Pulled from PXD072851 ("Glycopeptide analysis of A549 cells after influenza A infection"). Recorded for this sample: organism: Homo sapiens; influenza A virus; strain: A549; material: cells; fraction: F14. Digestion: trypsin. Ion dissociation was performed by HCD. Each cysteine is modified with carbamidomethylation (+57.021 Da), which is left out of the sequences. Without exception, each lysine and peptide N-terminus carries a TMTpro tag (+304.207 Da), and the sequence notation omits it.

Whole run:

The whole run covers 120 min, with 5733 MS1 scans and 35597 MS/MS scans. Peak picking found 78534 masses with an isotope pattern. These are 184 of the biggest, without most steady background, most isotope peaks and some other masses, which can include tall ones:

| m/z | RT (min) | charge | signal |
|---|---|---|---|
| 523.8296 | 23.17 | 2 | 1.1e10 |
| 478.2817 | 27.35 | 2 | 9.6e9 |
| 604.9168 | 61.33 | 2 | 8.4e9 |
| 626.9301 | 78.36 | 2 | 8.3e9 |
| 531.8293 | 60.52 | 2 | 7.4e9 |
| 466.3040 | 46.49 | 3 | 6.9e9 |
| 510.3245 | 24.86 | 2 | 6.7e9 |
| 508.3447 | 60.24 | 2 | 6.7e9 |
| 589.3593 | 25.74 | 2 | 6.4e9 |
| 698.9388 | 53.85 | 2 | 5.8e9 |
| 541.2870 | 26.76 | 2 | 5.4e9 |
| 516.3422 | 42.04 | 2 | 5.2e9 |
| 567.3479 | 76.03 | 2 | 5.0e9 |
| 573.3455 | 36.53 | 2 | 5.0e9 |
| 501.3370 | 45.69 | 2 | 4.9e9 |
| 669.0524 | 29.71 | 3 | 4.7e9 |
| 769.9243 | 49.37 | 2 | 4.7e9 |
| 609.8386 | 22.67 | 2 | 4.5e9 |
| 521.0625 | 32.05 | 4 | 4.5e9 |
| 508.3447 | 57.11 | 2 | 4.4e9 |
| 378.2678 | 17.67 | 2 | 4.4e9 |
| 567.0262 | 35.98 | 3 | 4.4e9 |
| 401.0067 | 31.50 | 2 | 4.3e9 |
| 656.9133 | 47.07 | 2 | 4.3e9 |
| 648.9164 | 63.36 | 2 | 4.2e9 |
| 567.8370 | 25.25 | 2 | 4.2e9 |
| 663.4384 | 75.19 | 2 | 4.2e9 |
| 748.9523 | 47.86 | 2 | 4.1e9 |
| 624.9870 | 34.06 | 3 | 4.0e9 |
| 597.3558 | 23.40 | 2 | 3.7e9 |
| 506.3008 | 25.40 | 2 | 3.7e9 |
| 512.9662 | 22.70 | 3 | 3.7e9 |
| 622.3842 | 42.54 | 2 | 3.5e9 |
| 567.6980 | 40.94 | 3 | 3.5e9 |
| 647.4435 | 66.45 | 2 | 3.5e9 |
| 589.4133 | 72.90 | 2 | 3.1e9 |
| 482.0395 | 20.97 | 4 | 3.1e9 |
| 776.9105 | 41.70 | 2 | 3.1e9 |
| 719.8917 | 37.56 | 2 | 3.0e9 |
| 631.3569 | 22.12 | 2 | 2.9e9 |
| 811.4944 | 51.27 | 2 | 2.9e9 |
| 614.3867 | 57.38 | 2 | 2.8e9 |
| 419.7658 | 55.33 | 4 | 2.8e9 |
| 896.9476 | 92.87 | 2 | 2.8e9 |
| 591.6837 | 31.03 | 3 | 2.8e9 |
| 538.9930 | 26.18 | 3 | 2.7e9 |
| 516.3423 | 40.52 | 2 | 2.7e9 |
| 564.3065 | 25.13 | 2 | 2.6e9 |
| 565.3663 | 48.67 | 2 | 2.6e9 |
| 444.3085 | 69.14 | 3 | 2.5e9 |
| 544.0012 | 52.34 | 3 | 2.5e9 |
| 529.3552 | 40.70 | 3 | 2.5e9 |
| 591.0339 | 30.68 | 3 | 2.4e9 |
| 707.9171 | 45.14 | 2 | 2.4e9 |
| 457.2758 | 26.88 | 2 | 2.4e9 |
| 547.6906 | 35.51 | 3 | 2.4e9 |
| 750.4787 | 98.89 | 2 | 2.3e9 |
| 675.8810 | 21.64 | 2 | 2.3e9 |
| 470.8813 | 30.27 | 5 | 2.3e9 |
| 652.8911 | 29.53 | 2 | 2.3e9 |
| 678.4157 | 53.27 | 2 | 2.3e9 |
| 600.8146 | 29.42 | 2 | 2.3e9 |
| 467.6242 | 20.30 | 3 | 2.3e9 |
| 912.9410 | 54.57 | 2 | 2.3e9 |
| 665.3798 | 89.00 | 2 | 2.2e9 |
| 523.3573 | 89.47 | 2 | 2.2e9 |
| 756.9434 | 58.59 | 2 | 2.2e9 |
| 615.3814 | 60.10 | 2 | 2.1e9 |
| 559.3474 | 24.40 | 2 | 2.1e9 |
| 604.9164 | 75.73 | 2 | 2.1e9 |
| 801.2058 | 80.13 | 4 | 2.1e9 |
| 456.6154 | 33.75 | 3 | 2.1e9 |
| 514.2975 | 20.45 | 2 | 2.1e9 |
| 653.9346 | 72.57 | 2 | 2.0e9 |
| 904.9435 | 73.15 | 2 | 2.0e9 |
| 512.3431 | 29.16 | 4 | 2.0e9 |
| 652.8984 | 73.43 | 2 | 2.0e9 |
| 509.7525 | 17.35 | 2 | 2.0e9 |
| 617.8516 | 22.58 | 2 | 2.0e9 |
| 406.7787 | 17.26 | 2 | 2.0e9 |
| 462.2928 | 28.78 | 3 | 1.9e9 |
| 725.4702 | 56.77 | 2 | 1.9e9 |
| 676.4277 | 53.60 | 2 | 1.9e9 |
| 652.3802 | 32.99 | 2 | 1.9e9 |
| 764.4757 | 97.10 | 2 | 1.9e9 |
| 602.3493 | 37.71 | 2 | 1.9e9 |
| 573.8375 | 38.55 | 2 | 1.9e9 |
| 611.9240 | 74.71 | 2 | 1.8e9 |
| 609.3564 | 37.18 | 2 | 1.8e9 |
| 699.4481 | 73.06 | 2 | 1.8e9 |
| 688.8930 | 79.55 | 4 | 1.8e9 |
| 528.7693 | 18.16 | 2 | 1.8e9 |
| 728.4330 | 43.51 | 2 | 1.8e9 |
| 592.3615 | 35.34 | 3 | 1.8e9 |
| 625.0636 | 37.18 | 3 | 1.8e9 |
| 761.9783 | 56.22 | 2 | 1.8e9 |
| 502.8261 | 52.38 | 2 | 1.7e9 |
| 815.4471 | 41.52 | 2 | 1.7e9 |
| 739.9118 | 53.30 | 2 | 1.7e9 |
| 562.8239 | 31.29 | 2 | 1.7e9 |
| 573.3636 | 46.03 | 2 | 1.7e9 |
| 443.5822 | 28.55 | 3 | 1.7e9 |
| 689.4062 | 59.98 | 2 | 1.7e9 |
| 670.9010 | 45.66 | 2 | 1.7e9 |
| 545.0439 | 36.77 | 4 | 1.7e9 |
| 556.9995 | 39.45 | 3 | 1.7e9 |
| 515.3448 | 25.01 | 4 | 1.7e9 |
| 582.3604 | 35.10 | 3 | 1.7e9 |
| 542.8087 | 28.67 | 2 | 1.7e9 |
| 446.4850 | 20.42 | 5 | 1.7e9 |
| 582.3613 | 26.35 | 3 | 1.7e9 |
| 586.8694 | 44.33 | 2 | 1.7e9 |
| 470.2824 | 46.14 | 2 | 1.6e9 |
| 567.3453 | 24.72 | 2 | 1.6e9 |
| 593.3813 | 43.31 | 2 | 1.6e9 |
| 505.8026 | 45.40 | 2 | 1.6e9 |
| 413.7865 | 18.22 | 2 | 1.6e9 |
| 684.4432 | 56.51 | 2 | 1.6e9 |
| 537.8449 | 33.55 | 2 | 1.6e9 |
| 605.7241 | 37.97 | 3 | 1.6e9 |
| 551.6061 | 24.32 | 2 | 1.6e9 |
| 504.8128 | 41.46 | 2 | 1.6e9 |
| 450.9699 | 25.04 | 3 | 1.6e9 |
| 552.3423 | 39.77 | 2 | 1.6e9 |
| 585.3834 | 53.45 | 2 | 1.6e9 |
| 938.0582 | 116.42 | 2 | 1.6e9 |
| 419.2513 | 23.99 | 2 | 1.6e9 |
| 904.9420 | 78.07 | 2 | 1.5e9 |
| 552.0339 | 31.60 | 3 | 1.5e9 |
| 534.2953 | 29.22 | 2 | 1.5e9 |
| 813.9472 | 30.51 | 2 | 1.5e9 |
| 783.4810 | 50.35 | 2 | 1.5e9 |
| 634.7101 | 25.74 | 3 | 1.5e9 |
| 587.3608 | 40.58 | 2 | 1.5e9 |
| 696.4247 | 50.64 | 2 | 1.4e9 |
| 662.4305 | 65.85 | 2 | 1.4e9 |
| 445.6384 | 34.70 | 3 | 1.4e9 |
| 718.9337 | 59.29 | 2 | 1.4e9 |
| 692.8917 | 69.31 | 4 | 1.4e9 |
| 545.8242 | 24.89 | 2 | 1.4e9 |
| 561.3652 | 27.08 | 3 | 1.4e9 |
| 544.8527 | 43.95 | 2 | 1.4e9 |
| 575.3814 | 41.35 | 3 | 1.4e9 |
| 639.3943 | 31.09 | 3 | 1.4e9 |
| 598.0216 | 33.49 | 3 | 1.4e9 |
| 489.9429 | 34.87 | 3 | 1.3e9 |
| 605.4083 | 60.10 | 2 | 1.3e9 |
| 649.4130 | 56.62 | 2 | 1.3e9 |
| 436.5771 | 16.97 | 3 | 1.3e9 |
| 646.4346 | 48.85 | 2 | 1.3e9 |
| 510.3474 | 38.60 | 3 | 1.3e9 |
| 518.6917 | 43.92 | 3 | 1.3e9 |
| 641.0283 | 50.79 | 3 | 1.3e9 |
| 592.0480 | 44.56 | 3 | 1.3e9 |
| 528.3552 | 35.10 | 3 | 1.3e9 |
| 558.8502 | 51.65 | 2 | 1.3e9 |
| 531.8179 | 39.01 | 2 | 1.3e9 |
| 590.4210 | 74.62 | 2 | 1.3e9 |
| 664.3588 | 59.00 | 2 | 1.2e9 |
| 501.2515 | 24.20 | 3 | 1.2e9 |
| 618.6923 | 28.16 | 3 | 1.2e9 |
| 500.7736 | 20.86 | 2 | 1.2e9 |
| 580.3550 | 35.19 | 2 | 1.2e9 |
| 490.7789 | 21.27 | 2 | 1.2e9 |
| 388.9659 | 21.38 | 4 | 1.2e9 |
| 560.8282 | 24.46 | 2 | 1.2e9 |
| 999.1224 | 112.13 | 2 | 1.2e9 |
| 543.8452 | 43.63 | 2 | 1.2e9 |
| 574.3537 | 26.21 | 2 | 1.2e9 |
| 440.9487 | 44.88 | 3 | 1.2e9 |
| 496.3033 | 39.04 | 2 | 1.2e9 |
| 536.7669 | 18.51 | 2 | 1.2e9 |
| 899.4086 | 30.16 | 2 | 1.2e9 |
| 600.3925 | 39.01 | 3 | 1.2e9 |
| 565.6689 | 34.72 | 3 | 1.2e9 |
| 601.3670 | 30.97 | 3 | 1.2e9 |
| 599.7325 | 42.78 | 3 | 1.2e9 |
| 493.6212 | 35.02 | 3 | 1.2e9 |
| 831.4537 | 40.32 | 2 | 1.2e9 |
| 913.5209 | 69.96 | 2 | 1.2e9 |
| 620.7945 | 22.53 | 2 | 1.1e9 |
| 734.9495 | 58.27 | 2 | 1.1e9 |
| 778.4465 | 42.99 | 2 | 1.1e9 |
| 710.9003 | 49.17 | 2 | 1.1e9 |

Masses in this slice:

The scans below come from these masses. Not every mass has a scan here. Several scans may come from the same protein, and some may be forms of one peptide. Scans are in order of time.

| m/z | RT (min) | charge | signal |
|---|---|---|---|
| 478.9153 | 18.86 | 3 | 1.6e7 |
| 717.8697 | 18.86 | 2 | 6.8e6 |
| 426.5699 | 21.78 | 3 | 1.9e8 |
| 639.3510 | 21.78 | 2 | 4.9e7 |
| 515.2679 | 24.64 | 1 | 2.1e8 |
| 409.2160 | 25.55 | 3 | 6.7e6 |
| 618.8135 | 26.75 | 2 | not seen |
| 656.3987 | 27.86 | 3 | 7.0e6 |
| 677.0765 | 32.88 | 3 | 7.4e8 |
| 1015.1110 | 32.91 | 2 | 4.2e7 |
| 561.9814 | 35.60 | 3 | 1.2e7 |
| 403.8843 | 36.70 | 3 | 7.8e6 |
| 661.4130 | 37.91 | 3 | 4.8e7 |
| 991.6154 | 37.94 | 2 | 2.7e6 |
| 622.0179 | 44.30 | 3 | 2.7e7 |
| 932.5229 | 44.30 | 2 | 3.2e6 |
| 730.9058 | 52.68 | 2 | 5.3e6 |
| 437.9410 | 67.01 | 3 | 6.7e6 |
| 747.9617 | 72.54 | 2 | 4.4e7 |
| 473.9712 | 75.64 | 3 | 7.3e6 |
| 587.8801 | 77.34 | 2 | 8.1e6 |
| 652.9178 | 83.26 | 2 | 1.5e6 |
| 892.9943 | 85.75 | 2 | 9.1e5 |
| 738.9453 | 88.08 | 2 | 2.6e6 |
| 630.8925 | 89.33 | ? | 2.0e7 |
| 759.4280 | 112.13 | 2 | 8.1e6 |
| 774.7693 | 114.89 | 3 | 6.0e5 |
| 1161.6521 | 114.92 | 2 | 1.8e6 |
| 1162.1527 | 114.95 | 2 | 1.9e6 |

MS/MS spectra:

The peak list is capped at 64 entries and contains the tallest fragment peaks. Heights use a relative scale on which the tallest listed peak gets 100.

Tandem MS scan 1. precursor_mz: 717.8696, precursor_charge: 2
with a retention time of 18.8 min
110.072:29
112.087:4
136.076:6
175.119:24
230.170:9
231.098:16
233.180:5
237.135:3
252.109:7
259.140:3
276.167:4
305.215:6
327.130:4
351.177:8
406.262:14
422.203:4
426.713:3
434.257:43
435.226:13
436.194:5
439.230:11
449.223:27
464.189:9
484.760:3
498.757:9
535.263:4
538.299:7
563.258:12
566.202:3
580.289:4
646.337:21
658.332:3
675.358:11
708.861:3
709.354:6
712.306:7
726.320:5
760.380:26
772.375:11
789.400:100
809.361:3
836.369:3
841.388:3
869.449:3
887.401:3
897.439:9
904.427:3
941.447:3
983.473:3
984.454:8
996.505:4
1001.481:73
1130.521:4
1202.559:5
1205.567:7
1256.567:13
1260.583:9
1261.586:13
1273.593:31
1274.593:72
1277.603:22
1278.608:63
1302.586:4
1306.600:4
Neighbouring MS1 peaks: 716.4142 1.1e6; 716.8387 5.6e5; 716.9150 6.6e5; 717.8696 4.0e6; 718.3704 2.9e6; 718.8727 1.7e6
Peak identities:
175.119  y1
276.167  y2
439.230  y3
538.299  y4
675.358  y5
789.400  y6
904.427  y7
1001.481  y8
434.257  b1
646.337  b3
760.380  b4
897.439  b5
449.223  b5 2+
996.505  b6
498.757  b6 2+
580.289  b7 2+
259.140  y2-NH3
422.203  y3-NH3
658.332  y5-NH3
772.375  y6-NH3
887.401  y7-NH3
983.473  y8-H2O
984.454  y8-NH3
406.262  a1
869.449  a5
708.861  precursor-H2O 2+
709.354  precursor-NH3 2+
237.135  HV internal
252.109  NH internal
327.130  PDN internal
351.177  NHV internal
464.189  PDNH internal
563.258  PDNHV internal
726.320  PDNHVY internal
110.072  imm(H)
112.087  imm(R-NH3)
136.076  imm(Y)
305.215  cleaved tag
Potential peptides: {"EPDNHVYTR": "99%"}
Source protein: Glutathione hydrolase 1 proenzyme (GGT1, P19440) (or a close relative)

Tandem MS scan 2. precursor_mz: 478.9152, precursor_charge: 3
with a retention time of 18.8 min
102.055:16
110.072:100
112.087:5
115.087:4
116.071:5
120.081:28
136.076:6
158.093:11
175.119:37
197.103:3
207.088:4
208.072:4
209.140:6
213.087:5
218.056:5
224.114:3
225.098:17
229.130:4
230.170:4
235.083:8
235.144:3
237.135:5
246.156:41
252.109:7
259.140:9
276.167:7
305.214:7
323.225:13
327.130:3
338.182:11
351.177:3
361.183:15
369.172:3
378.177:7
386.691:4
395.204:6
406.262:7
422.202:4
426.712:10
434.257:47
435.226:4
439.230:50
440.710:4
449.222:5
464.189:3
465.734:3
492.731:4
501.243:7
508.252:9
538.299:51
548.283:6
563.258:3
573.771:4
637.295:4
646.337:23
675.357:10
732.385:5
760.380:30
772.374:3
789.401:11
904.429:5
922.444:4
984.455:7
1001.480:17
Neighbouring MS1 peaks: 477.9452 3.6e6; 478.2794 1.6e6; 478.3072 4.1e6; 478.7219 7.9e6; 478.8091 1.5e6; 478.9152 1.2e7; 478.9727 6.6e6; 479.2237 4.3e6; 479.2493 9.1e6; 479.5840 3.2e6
The same neutral mass as scan 1, at another charge and at about the same time. Shared peaks include that scan's y1, y2, y3, y4, y5, y6, y7 and y8.
Peak identities:
175.119  y1
276.167  y2
439.230  y3
538.299  y4
675.357  y5
338.182  y5 2+
789.401  y6
395.204  y6 2+
904.429  y7
1001.480  y8
501.243  y8 2+
434.257  b1
646.337  b3
760.380  b4
449.222  b5 2+
158.093  y1-NH3
259.140  y2-NH3
422.202  y3-NH3
772.374  y6-NH3
386.691  y6-NH3 2+
984.455  y8-NH3
492.731  y8-NH3 2+
440.710  b5-NH3 2+
406.262  a1
732.385  a4
209.140  HV-CO internal
213.087  PD internal
224.114  NH-CO internal
237.135  HV internal
252.109  NH internal
327.130  PDN internal
351.177  NHV internal
464.189  PDNH internal
563.258  PDNHV internal
102.055  imm(E)
110.072  imm(H)
112.087  imm(R-NH3)
136.076  imm(Y)
305.214  cleaved tag
Potential peptides: {"EPDNHVYTR": "99%"}
Source protein: Glutathione hydrolase 1 proenzyme (GGT1, P19440) (or a close relative)

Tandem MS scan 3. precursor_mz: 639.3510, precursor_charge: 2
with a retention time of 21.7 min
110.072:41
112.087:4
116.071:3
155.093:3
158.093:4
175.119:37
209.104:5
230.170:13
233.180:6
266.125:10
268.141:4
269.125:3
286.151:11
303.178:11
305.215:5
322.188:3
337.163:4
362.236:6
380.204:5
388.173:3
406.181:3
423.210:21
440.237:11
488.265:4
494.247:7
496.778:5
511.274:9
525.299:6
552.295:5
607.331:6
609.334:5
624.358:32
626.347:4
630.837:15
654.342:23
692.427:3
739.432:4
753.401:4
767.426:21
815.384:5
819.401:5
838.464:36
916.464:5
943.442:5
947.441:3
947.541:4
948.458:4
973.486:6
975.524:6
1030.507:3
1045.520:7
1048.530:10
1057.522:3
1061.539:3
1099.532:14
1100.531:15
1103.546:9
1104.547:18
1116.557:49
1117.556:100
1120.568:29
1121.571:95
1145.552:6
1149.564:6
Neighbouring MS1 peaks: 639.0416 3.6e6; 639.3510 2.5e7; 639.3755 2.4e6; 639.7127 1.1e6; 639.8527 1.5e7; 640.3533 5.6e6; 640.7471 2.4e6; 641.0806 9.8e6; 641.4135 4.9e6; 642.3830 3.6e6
Peak identities:
175.119  y1
303.178  y2
440.237  y3
511.274  y4
624.358  y5
753.401  y6
916.464  y7
362.236  b1
525.299  b2
654.342  b3
767.426  b4
838.464  b5
975.524  b6
488.265  b6 2+
552.295  b7 2+
158.093  y1-NH3
286.151  y2-NH3
423.210  y3-NH3
494.247  y4-NH3
607.331  y5-NH3
626.347  a3
739.432  a4
630.837  precursor-NH3 2+
322.188  LAH internal
337.163  AHQ internal
110.072  imm(H)
112.087  imm(R-NH3)
305.215  cleaved tag
Potential peptides: {"GYELAHQR": "99%"}
Source protein: Glutathione hydrolase 1 proenzyme (GGT1, P19440) (or a close relative)

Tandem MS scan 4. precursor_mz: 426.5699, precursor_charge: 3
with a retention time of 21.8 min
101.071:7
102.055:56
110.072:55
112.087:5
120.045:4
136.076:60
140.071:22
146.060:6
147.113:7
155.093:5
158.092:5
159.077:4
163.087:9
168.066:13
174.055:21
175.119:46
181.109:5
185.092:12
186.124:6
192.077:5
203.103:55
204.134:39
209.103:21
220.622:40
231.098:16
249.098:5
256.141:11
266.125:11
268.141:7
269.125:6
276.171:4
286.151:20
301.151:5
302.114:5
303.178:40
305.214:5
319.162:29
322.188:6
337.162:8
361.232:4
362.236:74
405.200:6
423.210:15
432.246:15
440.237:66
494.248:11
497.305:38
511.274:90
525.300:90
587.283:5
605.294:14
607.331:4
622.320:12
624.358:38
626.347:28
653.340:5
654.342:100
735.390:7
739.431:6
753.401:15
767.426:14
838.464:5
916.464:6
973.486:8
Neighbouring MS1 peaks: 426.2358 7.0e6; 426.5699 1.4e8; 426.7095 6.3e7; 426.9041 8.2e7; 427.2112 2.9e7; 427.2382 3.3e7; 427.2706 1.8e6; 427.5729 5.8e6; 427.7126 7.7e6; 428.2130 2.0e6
The same neutral mass as scan 3, at another charge and at about the same time. Recurring here: scan 3's b5, y1, y2, y3, y4, y5, y6 and y7.
Peak identities:
175.119  y1
303.178  y2
440.237  y3
220.622  y3 2+
511.274  y4
256.141  y4 2+
624.358  y5
753.401  y6
916.464  y7
362.236  b1
525.300  b2
654.342  b3
767.426  b4
838.464  b5
158.092  y1-NH3
286.151  y2-NH3
423.210  y3-NH3
494.248  y4-NH3
607.331  y5-NH3
735.390  y6-H2O
497.305  a2
626.347  a3
739.431  a4
181.109  AH-CO internal
209.103  AH internal
266.125  HQ internal
322.188  LAH internal
337.162  AHQ internal
101.071  imm(Q)
102.055  imm(E)
110.072  imm(H)
112.087  imm(R-NH3)
136.076  imm(Y)
305.214  cleaved tag
Potential peptides: {"GYELAHQR": "99%"}
Source protein: Glutathione hydrolase 1 proenzyme (GGT1, P19440) (or a close relative)

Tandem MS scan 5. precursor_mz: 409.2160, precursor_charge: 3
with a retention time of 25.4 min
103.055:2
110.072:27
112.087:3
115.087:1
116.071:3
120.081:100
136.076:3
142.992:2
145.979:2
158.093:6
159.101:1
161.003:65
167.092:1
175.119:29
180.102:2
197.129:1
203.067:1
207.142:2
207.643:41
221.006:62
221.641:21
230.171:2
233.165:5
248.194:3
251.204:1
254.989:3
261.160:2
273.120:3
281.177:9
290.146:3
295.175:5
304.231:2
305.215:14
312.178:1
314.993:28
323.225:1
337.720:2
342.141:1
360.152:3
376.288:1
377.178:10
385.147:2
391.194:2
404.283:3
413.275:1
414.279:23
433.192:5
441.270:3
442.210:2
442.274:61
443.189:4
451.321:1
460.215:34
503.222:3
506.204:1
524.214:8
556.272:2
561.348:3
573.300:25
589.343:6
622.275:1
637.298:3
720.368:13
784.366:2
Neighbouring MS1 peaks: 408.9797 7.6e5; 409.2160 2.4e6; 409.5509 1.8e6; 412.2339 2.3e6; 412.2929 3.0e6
Peak identities:
175.119  y1
290.146  y2
377.178  y3
524.214  y4
637.298  y5
784.366  y6
442.274  b1
221.641  b1 2+
589.343  b2
295.175  b2 2+
158.093  y1-NH3
273.120  y2-NH3
360.152  y3-NH3
460.215  y4-CH4SO
506.204  y4-H2O
573.300  y5-CH4SO
720.368  y6-CH4SO
414.279  a1
561.348  a2
203.067  SD internal
233.165  FL-CO internal
261.160  FL internal
110.072  imm(H)
112.087  imm(R-NH3)
120.081  imm(F)
305.215  cleaved tag
Potential peptides: {"HFLM(ox)SDR": "99%"}
Source protein: Beta-arrestin-2 (ARRB2, P32121)

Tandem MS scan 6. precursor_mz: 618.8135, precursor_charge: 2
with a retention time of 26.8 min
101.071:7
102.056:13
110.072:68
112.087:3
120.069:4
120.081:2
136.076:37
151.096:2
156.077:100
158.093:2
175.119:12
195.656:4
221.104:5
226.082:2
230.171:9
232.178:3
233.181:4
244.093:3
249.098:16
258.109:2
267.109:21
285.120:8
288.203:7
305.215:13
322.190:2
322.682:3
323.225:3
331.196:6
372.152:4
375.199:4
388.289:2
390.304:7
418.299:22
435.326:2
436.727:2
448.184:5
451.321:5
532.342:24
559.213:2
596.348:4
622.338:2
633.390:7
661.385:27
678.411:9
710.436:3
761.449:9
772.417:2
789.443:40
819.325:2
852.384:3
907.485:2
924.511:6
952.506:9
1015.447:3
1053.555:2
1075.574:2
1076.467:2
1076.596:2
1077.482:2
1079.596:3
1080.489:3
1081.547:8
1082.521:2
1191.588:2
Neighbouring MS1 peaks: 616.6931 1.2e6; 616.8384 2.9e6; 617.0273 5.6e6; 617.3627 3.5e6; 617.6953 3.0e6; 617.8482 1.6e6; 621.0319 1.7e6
Peak identities:
156.077  y1
285.120  y2
448.184  y3
819.325  y6
418.299  b1
532.342  b2
661.385  b3
789.443  b4
952.506  b5
1081.547  b6
267.109  y2-H2O
559.213  y4-NH3
772.417  b4-NH3
390.304  a1
633.390  a3
761.449  a4
924.511  a5
1053.555  a6
226.082  NE-H2O internal
244.093  NE internal
258.109  EQ internal
372.152  NEQ internal
101.071  imm(Q)
102.056  imm(E)
110.072  imm(H)
136.076  imm(Y)
305.215  cleaved tag
Potential peptides: {"LNEQYEH": "99%"}
Source protein: Caprin-1 (CAPRIN1, Q14444)

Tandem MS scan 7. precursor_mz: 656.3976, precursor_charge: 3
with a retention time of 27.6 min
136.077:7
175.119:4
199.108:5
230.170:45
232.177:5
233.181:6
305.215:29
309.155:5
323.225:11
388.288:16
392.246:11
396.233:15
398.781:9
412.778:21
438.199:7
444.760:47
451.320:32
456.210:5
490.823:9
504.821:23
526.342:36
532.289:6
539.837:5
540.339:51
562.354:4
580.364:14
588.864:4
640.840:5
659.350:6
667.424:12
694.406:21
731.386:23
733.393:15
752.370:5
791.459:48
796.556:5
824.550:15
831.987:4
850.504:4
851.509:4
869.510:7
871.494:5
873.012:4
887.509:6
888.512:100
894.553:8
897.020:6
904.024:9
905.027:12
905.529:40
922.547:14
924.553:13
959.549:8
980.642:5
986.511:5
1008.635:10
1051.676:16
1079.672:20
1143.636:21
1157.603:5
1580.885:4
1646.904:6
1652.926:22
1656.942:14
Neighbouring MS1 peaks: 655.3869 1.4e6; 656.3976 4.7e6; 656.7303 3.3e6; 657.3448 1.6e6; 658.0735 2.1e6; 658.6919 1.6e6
Peak identities:
451.320  y1
580.364  y2
694.406  y3
791.459  y4
396.233  y4 2+
888.512  y5
444.760  y5 2+
959.549  y6
1143.636  y8
392.246  b1
824.550  b2
412.778  b2 2+
1008.635  b4
504.821  b4 2+
1079.672  b5
540.339  b5 2+
588.864  b6 2+
562.354  y2-H2O
796.556  a2
980.642  a4
1051.676  a5
309.155  PPN internal
438.199  PPNE internal
305.215  cleaved tag
Potential peptides: {"SKPSAPPNEK": "99%"}
Source protein: F-BAR domain only protein 2 (FCHO2, Q0JRZ9)

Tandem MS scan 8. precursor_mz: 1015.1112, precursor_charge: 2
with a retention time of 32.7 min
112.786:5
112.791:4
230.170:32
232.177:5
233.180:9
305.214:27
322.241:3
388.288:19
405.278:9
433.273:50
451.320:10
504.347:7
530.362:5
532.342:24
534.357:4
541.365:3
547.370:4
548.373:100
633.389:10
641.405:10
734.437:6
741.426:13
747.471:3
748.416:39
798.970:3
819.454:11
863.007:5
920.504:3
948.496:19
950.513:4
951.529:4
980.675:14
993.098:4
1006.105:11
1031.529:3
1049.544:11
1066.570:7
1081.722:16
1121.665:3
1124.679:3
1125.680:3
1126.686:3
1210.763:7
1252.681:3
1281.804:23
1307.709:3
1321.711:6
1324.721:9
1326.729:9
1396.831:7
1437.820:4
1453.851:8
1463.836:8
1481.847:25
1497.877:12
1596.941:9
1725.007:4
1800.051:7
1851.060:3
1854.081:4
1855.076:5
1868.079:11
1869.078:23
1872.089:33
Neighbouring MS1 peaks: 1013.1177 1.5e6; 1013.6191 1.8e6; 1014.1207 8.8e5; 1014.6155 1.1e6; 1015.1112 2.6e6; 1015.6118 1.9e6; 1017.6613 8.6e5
Peak identities:
451.320  y1
548.373  y2
980.675  y3
1081.722  y4
1210.763  y5
1281.804  y6
641.405  y6 2+
1396.831  y7
1497.877  y8
1596.941  y9
798.970  y9 2+
433.273  b1
532.342  b2
633.389  b3
748.416  b4
819.454  b5
948.496  b6
1049.544  b7
1481.847  b8
741.426  b8 2+
530.362  y2-H2O
1031.529  b7-H2O
1463.836  b8-H2O
405.278  a1
504.347  a2
920.504  a6
1453.851  a8
1006.105  precursor-H2O 2+
534.357  TK internal
734.437  AETK internal
305.214  cleaved tag
Potential peptides: {"QVTDAETKPK": "99%"}
Source protein: Mitotic checkpoint protein BUB3 (BUB3, O43684)

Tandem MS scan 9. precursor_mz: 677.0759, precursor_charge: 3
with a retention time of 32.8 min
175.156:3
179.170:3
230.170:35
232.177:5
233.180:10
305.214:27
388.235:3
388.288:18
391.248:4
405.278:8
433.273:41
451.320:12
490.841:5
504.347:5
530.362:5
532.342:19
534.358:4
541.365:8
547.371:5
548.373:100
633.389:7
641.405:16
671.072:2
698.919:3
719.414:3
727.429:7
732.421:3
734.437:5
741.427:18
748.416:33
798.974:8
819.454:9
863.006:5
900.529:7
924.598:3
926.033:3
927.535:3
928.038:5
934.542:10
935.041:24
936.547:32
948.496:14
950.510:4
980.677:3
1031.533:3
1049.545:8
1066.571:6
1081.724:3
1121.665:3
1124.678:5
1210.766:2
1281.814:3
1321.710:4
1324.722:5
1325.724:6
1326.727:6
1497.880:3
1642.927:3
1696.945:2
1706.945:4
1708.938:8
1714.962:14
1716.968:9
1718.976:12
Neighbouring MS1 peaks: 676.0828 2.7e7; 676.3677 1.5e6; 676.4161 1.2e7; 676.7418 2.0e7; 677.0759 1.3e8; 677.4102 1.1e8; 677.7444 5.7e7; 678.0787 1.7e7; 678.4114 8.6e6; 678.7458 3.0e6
Same neutral mass as scan 8, at another charge and at about the same time. Recurring here: scan 8's y2, y3, y4, y5, y6, y6 2+, y8 and y9 2+.
Peak identities:
451.320  y1
548.373  y2
980.677  y3
490.841  y3 2+
1081.724  y4
541.365  y4 2+
1210.766  y5
1281.814  y6
641.405  y6 2+
698.919  y7 2+
1497.880  y8
798.974  y9 2+
433.273  b1
532.342  b2
633.389  b3
748.416  b4
819.454  b5
948.496  b6
1049.545  b7
741.427  b8 2+
530.362  y2-H2O
1031.533  b7-H2O
732.421  b8-H2O 2+
405.278  a1
504.347  a2
671.072  precursor-H2O 3+
534.358  TK internal
734.437  AETK internal
305.214  cleaved tag
Potential peptides: {"QVTDAETKPK": "99%"}
Source protein: Mitotic checkpoint protein BUB3 (BUB3, O43684)

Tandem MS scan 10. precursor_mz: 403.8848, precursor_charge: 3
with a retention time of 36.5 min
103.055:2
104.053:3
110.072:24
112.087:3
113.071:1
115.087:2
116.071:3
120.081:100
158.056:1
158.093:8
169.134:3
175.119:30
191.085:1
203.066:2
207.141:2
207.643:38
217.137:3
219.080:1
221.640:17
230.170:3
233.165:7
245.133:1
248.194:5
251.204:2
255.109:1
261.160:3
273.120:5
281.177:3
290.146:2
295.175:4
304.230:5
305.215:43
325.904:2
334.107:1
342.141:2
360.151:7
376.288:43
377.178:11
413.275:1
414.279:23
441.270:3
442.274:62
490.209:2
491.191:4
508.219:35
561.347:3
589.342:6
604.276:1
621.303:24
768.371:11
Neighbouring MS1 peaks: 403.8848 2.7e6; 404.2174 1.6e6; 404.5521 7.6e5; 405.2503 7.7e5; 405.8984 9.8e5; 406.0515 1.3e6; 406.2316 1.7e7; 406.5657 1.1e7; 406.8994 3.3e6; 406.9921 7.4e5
Against scan 5, this peptide measures about 15.99 Da lighter. Recurring here: that scan's b1, b1 2+, b2, b2 2+, y1, y2 and y3. Shifted by that mass: scan 5's y4 to 508.219, y5 to 621.303, y6 to 768.371.
Peak identities:
175.119  y1
290.146  y2
377.178  y3
508.219  y4
621.303  y5
768.371  y6
442.274  b1
221.640  b1 2+
589.342  b2
295.175  b2 2+
158.093  y1-NH3
273.120  y2-NH3
360.151  y3-NH3
490.209  y4-H2O
491.191  y4-NH3
604.276  y5-NH3
414.279  a1
561.347  a2
191.085  MS-CO internal
203.066  SD internal
217.137  LM-CO internal
219.080  MS internal
233.165  FL-CO internal
245.133  LM internal
261.160  FL internal
334.107  MSD internal
104.053  imm(M)
110.072  imm(H)
112.087  imm(R-NH3)
120.081  imm(F)
305.215  cleaved tag
Potential peptides: {"HFLMSDR": "99%"}
Source protein: Beta-arrestin-2 (ARRB2, P32121)

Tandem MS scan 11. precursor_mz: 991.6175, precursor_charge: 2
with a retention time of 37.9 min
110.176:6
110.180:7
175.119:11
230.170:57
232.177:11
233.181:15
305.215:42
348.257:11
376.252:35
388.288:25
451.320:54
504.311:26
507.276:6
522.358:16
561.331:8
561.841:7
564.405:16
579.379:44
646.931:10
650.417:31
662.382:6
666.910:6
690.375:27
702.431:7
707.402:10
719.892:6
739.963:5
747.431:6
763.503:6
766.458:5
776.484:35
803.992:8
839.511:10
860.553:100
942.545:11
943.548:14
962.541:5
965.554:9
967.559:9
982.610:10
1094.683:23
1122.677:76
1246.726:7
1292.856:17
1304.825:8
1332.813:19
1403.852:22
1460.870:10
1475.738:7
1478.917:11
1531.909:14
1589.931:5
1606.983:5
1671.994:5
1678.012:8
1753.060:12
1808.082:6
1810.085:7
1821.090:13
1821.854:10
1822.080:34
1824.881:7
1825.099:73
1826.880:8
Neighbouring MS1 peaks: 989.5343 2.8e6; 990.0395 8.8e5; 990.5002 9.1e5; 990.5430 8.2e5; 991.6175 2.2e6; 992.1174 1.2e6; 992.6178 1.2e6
Peak identities:
451.320  y1
522.358  y2
579.379  y3
650.417  y4
763.503  y5
860.553  y6
1292.856  y7
646.931  y7 2+
1478.917  y9
739.963  y9 2+
1606.983  y10
803.992  y10 2+
376.252  b1
504.311  b2
561.331  b3
690.375  b4
1122.677  b5
561.841  b5 2+
1332.813  b7
666.910  b7 2+
1403.852  b8
702.431  b8 2+
1460.870  b9
1531.909  b10
766.458  b10 2+
348.257  a1
662.382  a4
1094.683  a5
1304.825  a7
982.610  precursor-H2O 2+
747.431  QGEK internal
305.215  cleaved tag
Potential peptides: {"AQGEKPLAGAK": "99%"}
Source protein: Adenosylhomocysteinase 3 (AHCYL2, Q96HN2) (or a close relative)

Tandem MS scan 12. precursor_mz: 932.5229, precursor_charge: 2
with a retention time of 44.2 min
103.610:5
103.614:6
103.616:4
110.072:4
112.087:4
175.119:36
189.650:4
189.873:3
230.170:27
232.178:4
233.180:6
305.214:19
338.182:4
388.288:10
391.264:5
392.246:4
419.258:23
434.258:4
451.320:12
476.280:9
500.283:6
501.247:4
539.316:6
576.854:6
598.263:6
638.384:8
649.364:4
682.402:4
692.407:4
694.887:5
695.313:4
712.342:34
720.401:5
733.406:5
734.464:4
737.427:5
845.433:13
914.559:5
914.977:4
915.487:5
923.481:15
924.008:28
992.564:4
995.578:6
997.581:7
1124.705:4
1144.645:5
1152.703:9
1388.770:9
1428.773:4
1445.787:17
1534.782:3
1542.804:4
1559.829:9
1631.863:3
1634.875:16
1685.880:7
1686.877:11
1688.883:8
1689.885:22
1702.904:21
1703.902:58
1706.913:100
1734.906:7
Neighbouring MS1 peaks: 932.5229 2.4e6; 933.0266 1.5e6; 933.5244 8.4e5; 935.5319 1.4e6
Peak identities:
175.119  y1
338.182  y2
501.247  y3
712.342  y5
1144.645  y6
1388.770  y8
694.887  y8 2+
1445.787  y9
419.258  b1
476.280  b2
720.401  b4
1152.703  b5
576.854  b5 2+
682.402  b7 2+
598.263  y4-NH3
695.313  y5-NH3
1428.773  y9-NH3
391.264  a1
692.407  a4
1124.705  a5
924.008  precursor-NH3 2+
112.087  imm(R-NH3)
305.214  cleaved tag
Potential peptides: {"NGPFKPNYYR": "99%"}
Source protein: Adenosylhomocysteinase 3 (AHCYL2, Q96HN2) (or a close relative)

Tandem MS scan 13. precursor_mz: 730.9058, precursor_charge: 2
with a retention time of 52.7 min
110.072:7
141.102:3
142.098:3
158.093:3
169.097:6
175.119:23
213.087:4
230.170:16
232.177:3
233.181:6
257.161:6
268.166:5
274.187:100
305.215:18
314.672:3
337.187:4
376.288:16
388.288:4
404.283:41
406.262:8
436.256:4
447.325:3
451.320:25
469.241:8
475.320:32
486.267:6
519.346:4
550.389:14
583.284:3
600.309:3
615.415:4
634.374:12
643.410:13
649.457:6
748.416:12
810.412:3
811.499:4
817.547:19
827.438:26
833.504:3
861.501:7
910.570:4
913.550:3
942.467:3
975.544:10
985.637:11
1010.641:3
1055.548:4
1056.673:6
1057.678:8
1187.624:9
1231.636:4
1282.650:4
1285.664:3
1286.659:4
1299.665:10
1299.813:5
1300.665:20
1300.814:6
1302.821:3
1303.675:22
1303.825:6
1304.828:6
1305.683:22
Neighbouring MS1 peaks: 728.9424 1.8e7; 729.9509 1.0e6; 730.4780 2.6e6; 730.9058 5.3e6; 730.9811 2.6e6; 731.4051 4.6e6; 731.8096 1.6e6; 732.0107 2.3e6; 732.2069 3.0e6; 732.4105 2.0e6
Peak identities:
175.119  y1
274.187  y2
486.267  y4
600.309  y5
827.438  y7
942.467  y8
1055.548  y9
406.262  b1
519.346  b2
634.374  b3
748.416  b4
861.501  b5
975.544  b6
1187.624  b8
158.093  y1-NH3
257.161  y2-NH3
469.241  y4-NH3
583.284  y5-NH3
810.412  y7-NH3
833.504  a5
305.215  cleaved tag
Potential peptides: {"TLDNLNPDVR": "99%"}
Source protein: Transcription initiation factor TFIID subunit 2 (TAF2, Q6P1X5)
Likely also present: VAPAPAVVK [z=2] - y1 451.320, b2 475.320, y2 550.389, b4 643.410, y3 649.457, b6 811.499, y5 817.547, b7 910.570, y7 985.637, y8 1056.673

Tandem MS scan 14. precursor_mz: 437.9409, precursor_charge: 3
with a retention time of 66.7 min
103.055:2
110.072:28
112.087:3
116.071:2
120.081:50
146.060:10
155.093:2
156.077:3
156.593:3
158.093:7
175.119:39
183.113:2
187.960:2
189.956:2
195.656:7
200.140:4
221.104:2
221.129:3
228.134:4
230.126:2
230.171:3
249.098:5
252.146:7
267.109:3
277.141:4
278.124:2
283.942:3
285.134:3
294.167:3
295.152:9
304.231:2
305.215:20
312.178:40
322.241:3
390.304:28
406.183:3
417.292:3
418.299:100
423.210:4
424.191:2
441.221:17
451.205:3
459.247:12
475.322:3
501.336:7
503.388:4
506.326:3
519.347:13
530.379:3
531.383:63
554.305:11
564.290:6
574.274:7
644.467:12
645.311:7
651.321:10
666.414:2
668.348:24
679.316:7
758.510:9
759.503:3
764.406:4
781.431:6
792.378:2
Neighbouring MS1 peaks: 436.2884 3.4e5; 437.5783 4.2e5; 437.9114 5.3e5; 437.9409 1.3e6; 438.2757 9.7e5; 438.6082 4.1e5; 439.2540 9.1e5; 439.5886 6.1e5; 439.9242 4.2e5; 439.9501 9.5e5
Peak identities:
175.119  y1
312.178  y2
156.593  y2 2+
441.221  y3
554.305  y4
668.348  y5
781.431  y6
418.299  b1
531.383  b2
644.467  b3
758.510  b4
158.093  y1-NH3
294.167  y2-H2O
295.152  y2-NH3
423.210  y3-H2O
424.191  y3-NH3
651.321  y5-NH3
764.406  y6-NH3
390.304  a1
503.388  a2
200.140  LN-CO internal
228.134  LN internal
249.098  EH-H2O internal
267.109  EH internal
110.072  imm(H)
112.087  imm(R-NH3)
305.215  cleaved tag
Potential peptides: {"ILLNIEHR": "99%"}
Source protein: Serine/threonine-protein kinase mTOR (MTOR, P42345)

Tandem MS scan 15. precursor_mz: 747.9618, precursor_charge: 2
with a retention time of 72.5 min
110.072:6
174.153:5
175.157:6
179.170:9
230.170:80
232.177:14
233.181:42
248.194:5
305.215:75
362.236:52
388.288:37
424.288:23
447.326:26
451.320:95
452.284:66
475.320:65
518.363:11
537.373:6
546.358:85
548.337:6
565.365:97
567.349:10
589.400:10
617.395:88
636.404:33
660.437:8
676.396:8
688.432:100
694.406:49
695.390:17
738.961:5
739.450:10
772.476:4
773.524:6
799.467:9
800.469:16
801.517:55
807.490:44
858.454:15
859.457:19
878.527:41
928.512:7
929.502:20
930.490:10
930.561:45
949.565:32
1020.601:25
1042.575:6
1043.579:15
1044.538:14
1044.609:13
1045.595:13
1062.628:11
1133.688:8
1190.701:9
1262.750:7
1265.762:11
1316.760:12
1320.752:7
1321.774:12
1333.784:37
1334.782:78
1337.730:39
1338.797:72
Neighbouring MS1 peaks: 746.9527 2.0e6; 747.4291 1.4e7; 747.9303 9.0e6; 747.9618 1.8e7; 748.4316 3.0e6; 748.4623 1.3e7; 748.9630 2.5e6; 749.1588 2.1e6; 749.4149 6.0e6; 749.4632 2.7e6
Peak identities:
451.320  y1
565.365  y2
694.406  y3
807.490  y4
878.527  y5
949.565  y6
1020.601  y7
1133.688  y8
567.349  y8 2+
362.236  b1
475.320  b2
546.358  b3
617.395  b4
688.432  b5
801.517  b6
930.561  b7
1044.609  b8
548.337  y2-NH3
676.396  y3-H2O
447.326  a2
518.363  a3
589.400  a4
660.437  a5
773.524  a6
738.961  precursor-H2O 2+
739.450  precursor-NH3 2+
305.215  cleaved tag
Potential peptides: {"GLAAALENK": "99%"}
Source protein: Glutathione hydrolase 1 proenzyme (GGT1, P19440)

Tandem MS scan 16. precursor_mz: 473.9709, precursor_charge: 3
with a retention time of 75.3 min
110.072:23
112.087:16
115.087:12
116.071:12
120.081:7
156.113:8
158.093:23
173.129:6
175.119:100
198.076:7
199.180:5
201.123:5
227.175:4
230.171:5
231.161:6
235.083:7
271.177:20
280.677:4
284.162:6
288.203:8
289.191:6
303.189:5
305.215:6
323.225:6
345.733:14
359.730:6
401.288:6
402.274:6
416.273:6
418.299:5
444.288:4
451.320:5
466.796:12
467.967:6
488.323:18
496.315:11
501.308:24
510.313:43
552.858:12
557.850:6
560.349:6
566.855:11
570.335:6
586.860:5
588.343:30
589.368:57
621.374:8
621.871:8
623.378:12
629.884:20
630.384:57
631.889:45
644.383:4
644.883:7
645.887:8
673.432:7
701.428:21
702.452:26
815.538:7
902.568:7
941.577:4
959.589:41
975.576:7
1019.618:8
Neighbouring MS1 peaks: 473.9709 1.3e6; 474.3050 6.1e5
Peak identities:
175.119  y1
288.203  y2
401.288  y3
488.323  y4
589.368  y5
702.452  y6
815.538  y7
902.568  y8
959.589  y9
231.161  b1 2+
303.189  b3 2+
359.730  b4 2+
416.273  b5 2+
466.796  b6 2+
1019.618  b7
510.313  b7 2+
566.855  b8 2+
158.093  y1-NH3
271.177  y2-NH3
941.577  y9-H2O
501.308  b2-NH3
588.343  b3-NH3
701.428  b4-NH3
557.850  b8-H2O 2+
467.967  precursor-H2O 3+
173.129  SL-CO internal
199.180  LI-CO internal
201.123  SL internal
227.175  LI internal
112.087  imm(R-NH3)
305.215  cleaved tag
Potential peptides: {"RGSLITSLLR": "99%"}
Source protein: Quinone oxidoreductase PIG3 (TP53I3, Q53FA7)

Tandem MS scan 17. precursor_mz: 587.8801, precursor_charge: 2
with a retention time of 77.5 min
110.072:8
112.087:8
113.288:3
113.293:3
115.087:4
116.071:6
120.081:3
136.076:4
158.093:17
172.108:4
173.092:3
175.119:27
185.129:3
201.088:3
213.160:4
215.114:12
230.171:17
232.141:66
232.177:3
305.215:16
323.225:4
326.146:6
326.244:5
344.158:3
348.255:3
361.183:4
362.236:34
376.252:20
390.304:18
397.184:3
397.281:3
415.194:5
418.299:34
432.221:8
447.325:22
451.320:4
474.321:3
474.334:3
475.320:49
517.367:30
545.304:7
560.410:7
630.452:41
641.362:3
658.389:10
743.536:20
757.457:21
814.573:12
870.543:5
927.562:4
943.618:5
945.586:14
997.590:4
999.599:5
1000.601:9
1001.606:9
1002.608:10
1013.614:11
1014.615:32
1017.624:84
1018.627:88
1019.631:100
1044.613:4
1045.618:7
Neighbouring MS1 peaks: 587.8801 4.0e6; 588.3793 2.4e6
Peak identities:
175.119  y1
232.141  y2
361.183  y3
432.221  y4
545.304  y5
658.389  y6
757.457  y7
418.299  b1
517.367  b2
630.452  b3
743.536  b4
814.573  b5
943.618  b6
158.093  y1-NH3
215.114  y2-NH3
344.158  y3-NH3
415.194  y4-NH3
641.362  y6-NH3
390.304  a1
326.244  VLL internal
397.281  VLLA internal
112.087  imm(R-NH3)
305.215  cleaved tag
Potential peptides: {"IVLLAEGR": "99%"}
Source protein: Adenosylhomocysteinase 3 (AHCYL2, Q96HN2)

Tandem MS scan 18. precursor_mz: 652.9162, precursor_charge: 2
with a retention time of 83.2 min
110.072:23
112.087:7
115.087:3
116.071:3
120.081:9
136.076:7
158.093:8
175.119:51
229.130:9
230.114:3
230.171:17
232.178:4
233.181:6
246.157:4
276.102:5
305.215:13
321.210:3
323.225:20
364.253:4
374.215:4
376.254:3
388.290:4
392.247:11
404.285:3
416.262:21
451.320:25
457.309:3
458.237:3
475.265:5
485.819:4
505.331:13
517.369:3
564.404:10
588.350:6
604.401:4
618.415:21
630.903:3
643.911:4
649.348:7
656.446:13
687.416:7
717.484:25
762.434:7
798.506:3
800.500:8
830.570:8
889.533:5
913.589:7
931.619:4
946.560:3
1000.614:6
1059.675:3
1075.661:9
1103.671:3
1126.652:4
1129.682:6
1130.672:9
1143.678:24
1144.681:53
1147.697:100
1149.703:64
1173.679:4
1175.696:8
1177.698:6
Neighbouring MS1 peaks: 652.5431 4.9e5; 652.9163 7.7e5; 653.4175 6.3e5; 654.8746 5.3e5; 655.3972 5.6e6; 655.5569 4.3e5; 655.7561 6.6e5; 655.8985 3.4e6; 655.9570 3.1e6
Peak identities:
175.119  y1
246.157  y2
374.215  y4
475.265  y5
588.350  y6
687.416  y7
800.500  y8
913.589  y9
392.247  b1
505.331  b2
618.415  b3
717.484  b4
830.570  b5
931.619  b6
1059.675  b8
158.093  y1-NH3
229.130  y2-NH3
458.237  y5-NH3
364.253  a1
643.911  precursor-H2O 2+
230.114  TGA internal
112.087  imm(R-NH3)
305.215  cleaved tag
Potential peptides: {"SLLVLTGAAR": "99%"}
Source protein: Alpha-ketoglutarate-dependent dioxygenase alkB homolog 4 (ALKBH4, Q9NXW9)
Likely also present: SAADIIALAR [z=2] - b4 649.348, y6 656.446, b5 762.434, b7 946.560, b9 1130.672

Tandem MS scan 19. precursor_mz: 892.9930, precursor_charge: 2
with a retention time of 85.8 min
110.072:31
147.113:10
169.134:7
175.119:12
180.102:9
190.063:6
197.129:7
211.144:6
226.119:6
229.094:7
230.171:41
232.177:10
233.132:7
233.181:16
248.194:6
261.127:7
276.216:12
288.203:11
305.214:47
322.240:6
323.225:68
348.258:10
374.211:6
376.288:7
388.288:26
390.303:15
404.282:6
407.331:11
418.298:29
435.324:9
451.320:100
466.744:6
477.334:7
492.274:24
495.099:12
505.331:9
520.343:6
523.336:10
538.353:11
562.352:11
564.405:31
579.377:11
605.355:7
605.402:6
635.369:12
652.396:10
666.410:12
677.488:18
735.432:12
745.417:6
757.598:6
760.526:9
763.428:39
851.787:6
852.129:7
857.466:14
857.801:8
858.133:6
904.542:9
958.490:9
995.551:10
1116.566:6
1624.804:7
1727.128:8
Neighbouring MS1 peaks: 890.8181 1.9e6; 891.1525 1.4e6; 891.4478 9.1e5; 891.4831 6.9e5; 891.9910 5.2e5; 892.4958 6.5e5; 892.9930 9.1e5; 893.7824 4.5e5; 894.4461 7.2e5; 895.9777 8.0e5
Peak identities: -
Potential peptides: no peptide assigned

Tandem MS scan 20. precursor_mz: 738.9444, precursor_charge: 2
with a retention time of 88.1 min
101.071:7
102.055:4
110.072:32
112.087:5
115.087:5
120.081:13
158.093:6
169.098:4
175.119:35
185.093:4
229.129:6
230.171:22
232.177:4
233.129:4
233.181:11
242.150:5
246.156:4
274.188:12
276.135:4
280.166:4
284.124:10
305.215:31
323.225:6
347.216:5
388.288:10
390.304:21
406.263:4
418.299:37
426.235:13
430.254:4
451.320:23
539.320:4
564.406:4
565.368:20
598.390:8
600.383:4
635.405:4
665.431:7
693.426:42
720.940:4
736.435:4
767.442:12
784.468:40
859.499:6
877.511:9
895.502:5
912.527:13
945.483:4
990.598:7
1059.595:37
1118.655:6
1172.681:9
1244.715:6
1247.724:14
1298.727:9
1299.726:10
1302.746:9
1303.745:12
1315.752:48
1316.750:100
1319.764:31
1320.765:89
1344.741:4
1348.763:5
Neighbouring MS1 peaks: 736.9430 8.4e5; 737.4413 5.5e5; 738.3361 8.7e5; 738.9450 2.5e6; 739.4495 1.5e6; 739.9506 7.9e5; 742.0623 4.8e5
Peak identities:
175.119  y1
246.156  y2
600.383  y5
784.468  y7
912.527  y8
1059.595  y9
418.299  b1
565.368  b2
693.426  b3
877.511  b5
990.598  b6
1118.655  b7
158.093  y1-NH3
229.129  y2-NH3
767.442  y7-NH3
895.502  y8-NH3
859.499  b5-H2O
390.304  a1
665.431  a3
426.235  QPSI internal
539.320  PSIQL internal
101.071  imm(Q)
112.087  imm(R-NH3)
120.081  imm(F)
305.215  cleaved tag
Potential peptides: {"LFQPSIQLAR": "99%"}
Source protein: Glutathione hydrolase 1 proenzyme (GGT1, P19440) (or a close relative)

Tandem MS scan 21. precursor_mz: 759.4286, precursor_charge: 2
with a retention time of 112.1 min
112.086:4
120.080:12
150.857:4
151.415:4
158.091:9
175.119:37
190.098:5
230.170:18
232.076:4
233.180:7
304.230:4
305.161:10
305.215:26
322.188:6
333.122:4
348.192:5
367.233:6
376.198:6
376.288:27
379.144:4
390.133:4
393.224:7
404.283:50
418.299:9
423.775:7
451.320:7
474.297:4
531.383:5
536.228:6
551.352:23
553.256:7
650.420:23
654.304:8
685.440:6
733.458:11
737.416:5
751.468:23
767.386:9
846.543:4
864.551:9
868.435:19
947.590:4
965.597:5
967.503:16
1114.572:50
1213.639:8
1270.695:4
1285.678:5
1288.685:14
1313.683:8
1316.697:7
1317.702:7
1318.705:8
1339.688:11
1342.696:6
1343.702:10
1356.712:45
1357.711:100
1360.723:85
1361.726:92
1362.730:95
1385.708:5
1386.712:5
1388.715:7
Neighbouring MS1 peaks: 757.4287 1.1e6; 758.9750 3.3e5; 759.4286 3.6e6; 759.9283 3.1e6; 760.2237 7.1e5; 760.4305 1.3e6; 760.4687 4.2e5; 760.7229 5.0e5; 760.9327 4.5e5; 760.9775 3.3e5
Peak identities:
175.119  y1
322.188  y2
393.224  y3
553.256  y4
654.304  y5
767.386  y6
868.435  y7
967.503  y8
1114.572  y9
404.283  b1
551.352  b2
650.420  b3
751.468  b4
864.551  b5
965.597  b6
158.091  y1-NH3
305.161  y2-NH3
376.198  y3-NH3
536.228  y4-NH3
733.458  b4-H2O
846.543  b5-H2O
947.590  b6-H2O
376.288  a1
333.122  TCA internal
348.192  FVT internal
379.144  CAF internal
112.086  imm(R-NH3)
120.080  imm(F)
305.215  cleaved tag
Potential peptides: {"VFVTLTCAFR": "99%"}
Source protein: Beta-arrestin-2 (ARRB2, P32121)

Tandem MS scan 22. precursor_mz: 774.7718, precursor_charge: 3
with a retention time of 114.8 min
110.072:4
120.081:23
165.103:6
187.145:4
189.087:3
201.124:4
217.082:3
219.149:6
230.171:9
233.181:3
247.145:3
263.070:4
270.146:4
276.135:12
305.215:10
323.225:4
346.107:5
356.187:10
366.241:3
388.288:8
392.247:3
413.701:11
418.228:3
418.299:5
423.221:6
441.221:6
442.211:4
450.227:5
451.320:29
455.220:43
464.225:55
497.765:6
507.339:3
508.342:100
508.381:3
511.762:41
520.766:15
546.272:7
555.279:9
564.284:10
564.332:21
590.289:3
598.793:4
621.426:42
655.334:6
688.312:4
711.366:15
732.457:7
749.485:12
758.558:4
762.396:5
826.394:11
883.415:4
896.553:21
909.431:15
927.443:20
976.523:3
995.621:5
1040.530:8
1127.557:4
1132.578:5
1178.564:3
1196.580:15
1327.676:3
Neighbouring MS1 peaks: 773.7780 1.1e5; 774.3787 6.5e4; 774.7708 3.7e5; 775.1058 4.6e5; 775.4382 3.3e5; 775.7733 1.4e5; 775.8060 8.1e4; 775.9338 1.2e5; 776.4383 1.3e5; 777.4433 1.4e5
Peak identities:
451.320  y1
508.342  y2
621.426  y3
749.485  y4
896.553  y5
995.621  y6
392.247  b1
564.332  b3
711.366  b4
826.394  b5
927.443  b6
1040.530  b7
1127.557  b8
1327.676  b10
732.457  y4-NH3
762.396  b5-CH4SO
909.431  b6-H2O
976.523  b7-CH4SO
1196.580  b9-H2O
189.087  DT-CO internal
201.124  LS internal
217.082  DT internal
219.149  VF-CO internal
247.145  VF internal
263.070  M(ox)D internal
276.135  FQ internal
120.081  imm(F)
305.215  cleaved tag
Potential peptides: {"STAM(ox)DTLSSLVFQLGK": "99%"}
Source protein: Serine/threonine-protein kinase mTOR (MTOR, P42345)

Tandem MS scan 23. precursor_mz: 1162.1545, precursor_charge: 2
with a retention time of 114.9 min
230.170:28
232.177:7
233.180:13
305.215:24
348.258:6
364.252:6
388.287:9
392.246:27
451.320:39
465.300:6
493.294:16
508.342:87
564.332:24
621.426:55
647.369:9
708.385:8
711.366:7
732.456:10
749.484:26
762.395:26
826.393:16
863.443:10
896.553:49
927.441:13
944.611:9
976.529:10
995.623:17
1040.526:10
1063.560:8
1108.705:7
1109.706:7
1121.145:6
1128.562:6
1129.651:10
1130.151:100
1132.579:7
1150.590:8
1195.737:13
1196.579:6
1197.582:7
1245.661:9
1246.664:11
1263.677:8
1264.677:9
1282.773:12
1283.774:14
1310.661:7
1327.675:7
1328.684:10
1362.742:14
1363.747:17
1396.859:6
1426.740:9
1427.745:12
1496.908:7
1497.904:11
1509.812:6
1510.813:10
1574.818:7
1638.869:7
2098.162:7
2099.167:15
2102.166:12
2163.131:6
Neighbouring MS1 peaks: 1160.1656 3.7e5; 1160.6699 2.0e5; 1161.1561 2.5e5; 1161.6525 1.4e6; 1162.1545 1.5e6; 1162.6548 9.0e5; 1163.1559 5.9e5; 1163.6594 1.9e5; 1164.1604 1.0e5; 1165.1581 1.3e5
Peak identities:
451.320  y1
508.342  y2
621.426  y3
749.484  y4
896.553  y5
995.623  y6
1108.705  y7
1195.737  y8
1282.773  y9
1496.908  y11
392.246  b1
493.294  b2
564.332  b3
711.366  b4
826.393  b5
927.441  b6
1040.526  b7
1327.675  b10
1426.740  b11
732.456  y4-NH3
647.369  b4-CH4SO
762.395  b5-CH4SO
863.443  b6-CH4SO
976.529  b7-CH4SO
1063.560  b8-CH4SO
1150.590  b9-CH4SO
1196.579  b9-H2O
1263.677  b10-CH4SO
1362.742  b11-CH4SO
1509.812  b12-CH4SO
364.252  a1
465.300  a2
1129.651  precursor-CH4SO 2+
305.215  cleaved tag
1109.706  y7 isotope
1130.151  precursor-CH4SO 2+ isotope
1197.582  b9-H2O isotope
1264.677  b10-CH4SO isotope
1283.774  y9 isotope
1328.684  b10 isotope
1363.747  b11-CH4SO isotope
1427.745  b11 isotope
1497.904  y11 isotope
1510.813  b12-CH4SO isotope
Potential peptides: {"STAM(ox)DTLSSLVFQLGK at M+1": "99%"}
Source protein: Serine/threonine-protein kinase mTOR (MTOR, P42345)

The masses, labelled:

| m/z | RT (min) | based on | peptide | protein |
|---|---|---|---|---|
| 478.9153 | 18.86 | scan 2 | EPDNHVYTR | GGT1 (or a close relative) |
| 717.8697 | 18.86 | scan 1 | EPDNHVYTR | GGT1 (or a close relative) |
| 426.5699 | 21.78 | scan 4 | GYELAHQR | GGT1 (or a close relative) |
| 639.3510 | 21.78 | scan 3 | GYELAHQR | GGT1 (or a close relative) |
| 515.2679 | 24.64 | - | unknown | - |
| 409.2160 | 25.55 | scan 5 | HFLM(ox)SDR | ARRB2 |
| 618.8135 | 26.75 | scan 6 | LNEQYEH | CAPRIN1 |
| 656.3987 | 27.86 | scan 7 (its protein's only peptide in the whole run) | SKPSAPPNEK | FCHO2 (rests on one peptide) |
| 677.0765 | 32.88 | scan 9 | QVTDAETKPK | BUB3 |
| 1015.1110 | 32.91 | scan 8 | QVTDAETKPK | BUB3 |
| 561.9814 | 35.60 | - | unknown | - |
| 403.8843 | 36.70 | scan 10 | HFLMSDR | ARRB2 |
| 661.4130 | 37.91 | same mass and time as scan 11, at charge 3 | AQGEKPLAGAK | AHCYL2 (or a close relative) |
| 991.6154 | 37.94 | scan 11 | AQGEKPLAGAK | AHCYL2 (or a close relative) |
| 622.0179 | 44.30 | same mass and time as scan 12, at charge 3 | NGPFKPNYYR | AHCYL2 (or a close relative) |
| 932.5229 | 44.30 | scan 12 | NGPFKPNYYR | AHCYL2 (or a close relative) |
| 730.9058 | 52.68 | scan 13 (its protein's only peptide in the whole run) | TLDNLNPDVR | TAF2 (rests on one peptide) |
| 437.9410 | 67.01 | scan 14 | ILLNIEHR | MTOR |
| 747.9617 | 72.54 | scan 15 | GLAAALENK | GGT1 |
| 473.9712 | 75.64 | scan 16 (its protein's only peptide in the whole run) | RGSLITSLLR | TP53I3 (rests on one peptide) |
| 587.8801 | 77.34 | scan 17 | IVLLAEGR | AHCYL2 |
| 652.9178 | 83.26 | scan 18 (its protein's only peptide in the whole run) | SLLVLTGAAR | ALKBH4 (rests on one peptide) |
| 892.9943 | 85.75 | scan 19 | unknown | - |
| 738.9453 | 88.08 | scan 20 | LFQPSIQLAR | GGT1 (or a close relative) |
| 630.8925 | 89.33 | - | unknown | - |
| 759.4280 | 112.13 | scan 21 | VFVTLTCAFR | ARRB2 |
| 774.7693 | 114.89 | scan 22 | STAM(ox)DTLSSLVFQLGK | MTOR |
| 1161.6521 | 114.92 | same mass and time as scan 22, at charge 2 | STAM(ox)DTLSSLVFQLGK | MTOR |
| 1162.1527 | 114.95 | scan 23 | STAM(ox)DTLSSLVFQLGK at M+1 | MTOR |

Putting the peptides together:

- Scans 1, 2, 3, 4, 15 and 20: 4 peptides of Glutathione hydrolase 1 proenzyme (GGT1, P19440). These scans cover residues 32-40, 140-147, 156-165 and 173-181 of its 569 residues. 3 of the peptides could also come from a close relative.
- Scans 5, 10 and 21: 2 peptides of Beta-arrestin-2 (ARRB2, P32121). These scans cover residues 54-63 and 190-196 of its 409 residues.
- Scans 11, 12 and 17: 3 peptides of Adenosylhomocysteinase 3 (AHCYL2, Q96HN2). These scans cover residues 218-228, 515-522 and 601-610 of its 611 residues. 2 of the peptides could also come from a close relative.
- Scans 14, 22 and 23: 2 peptides of Serine/threonine-protein kinase mTOR (MTOR, P42345). These scans cover residues 1171-1186 and 2259-2266 of its 2549 residues.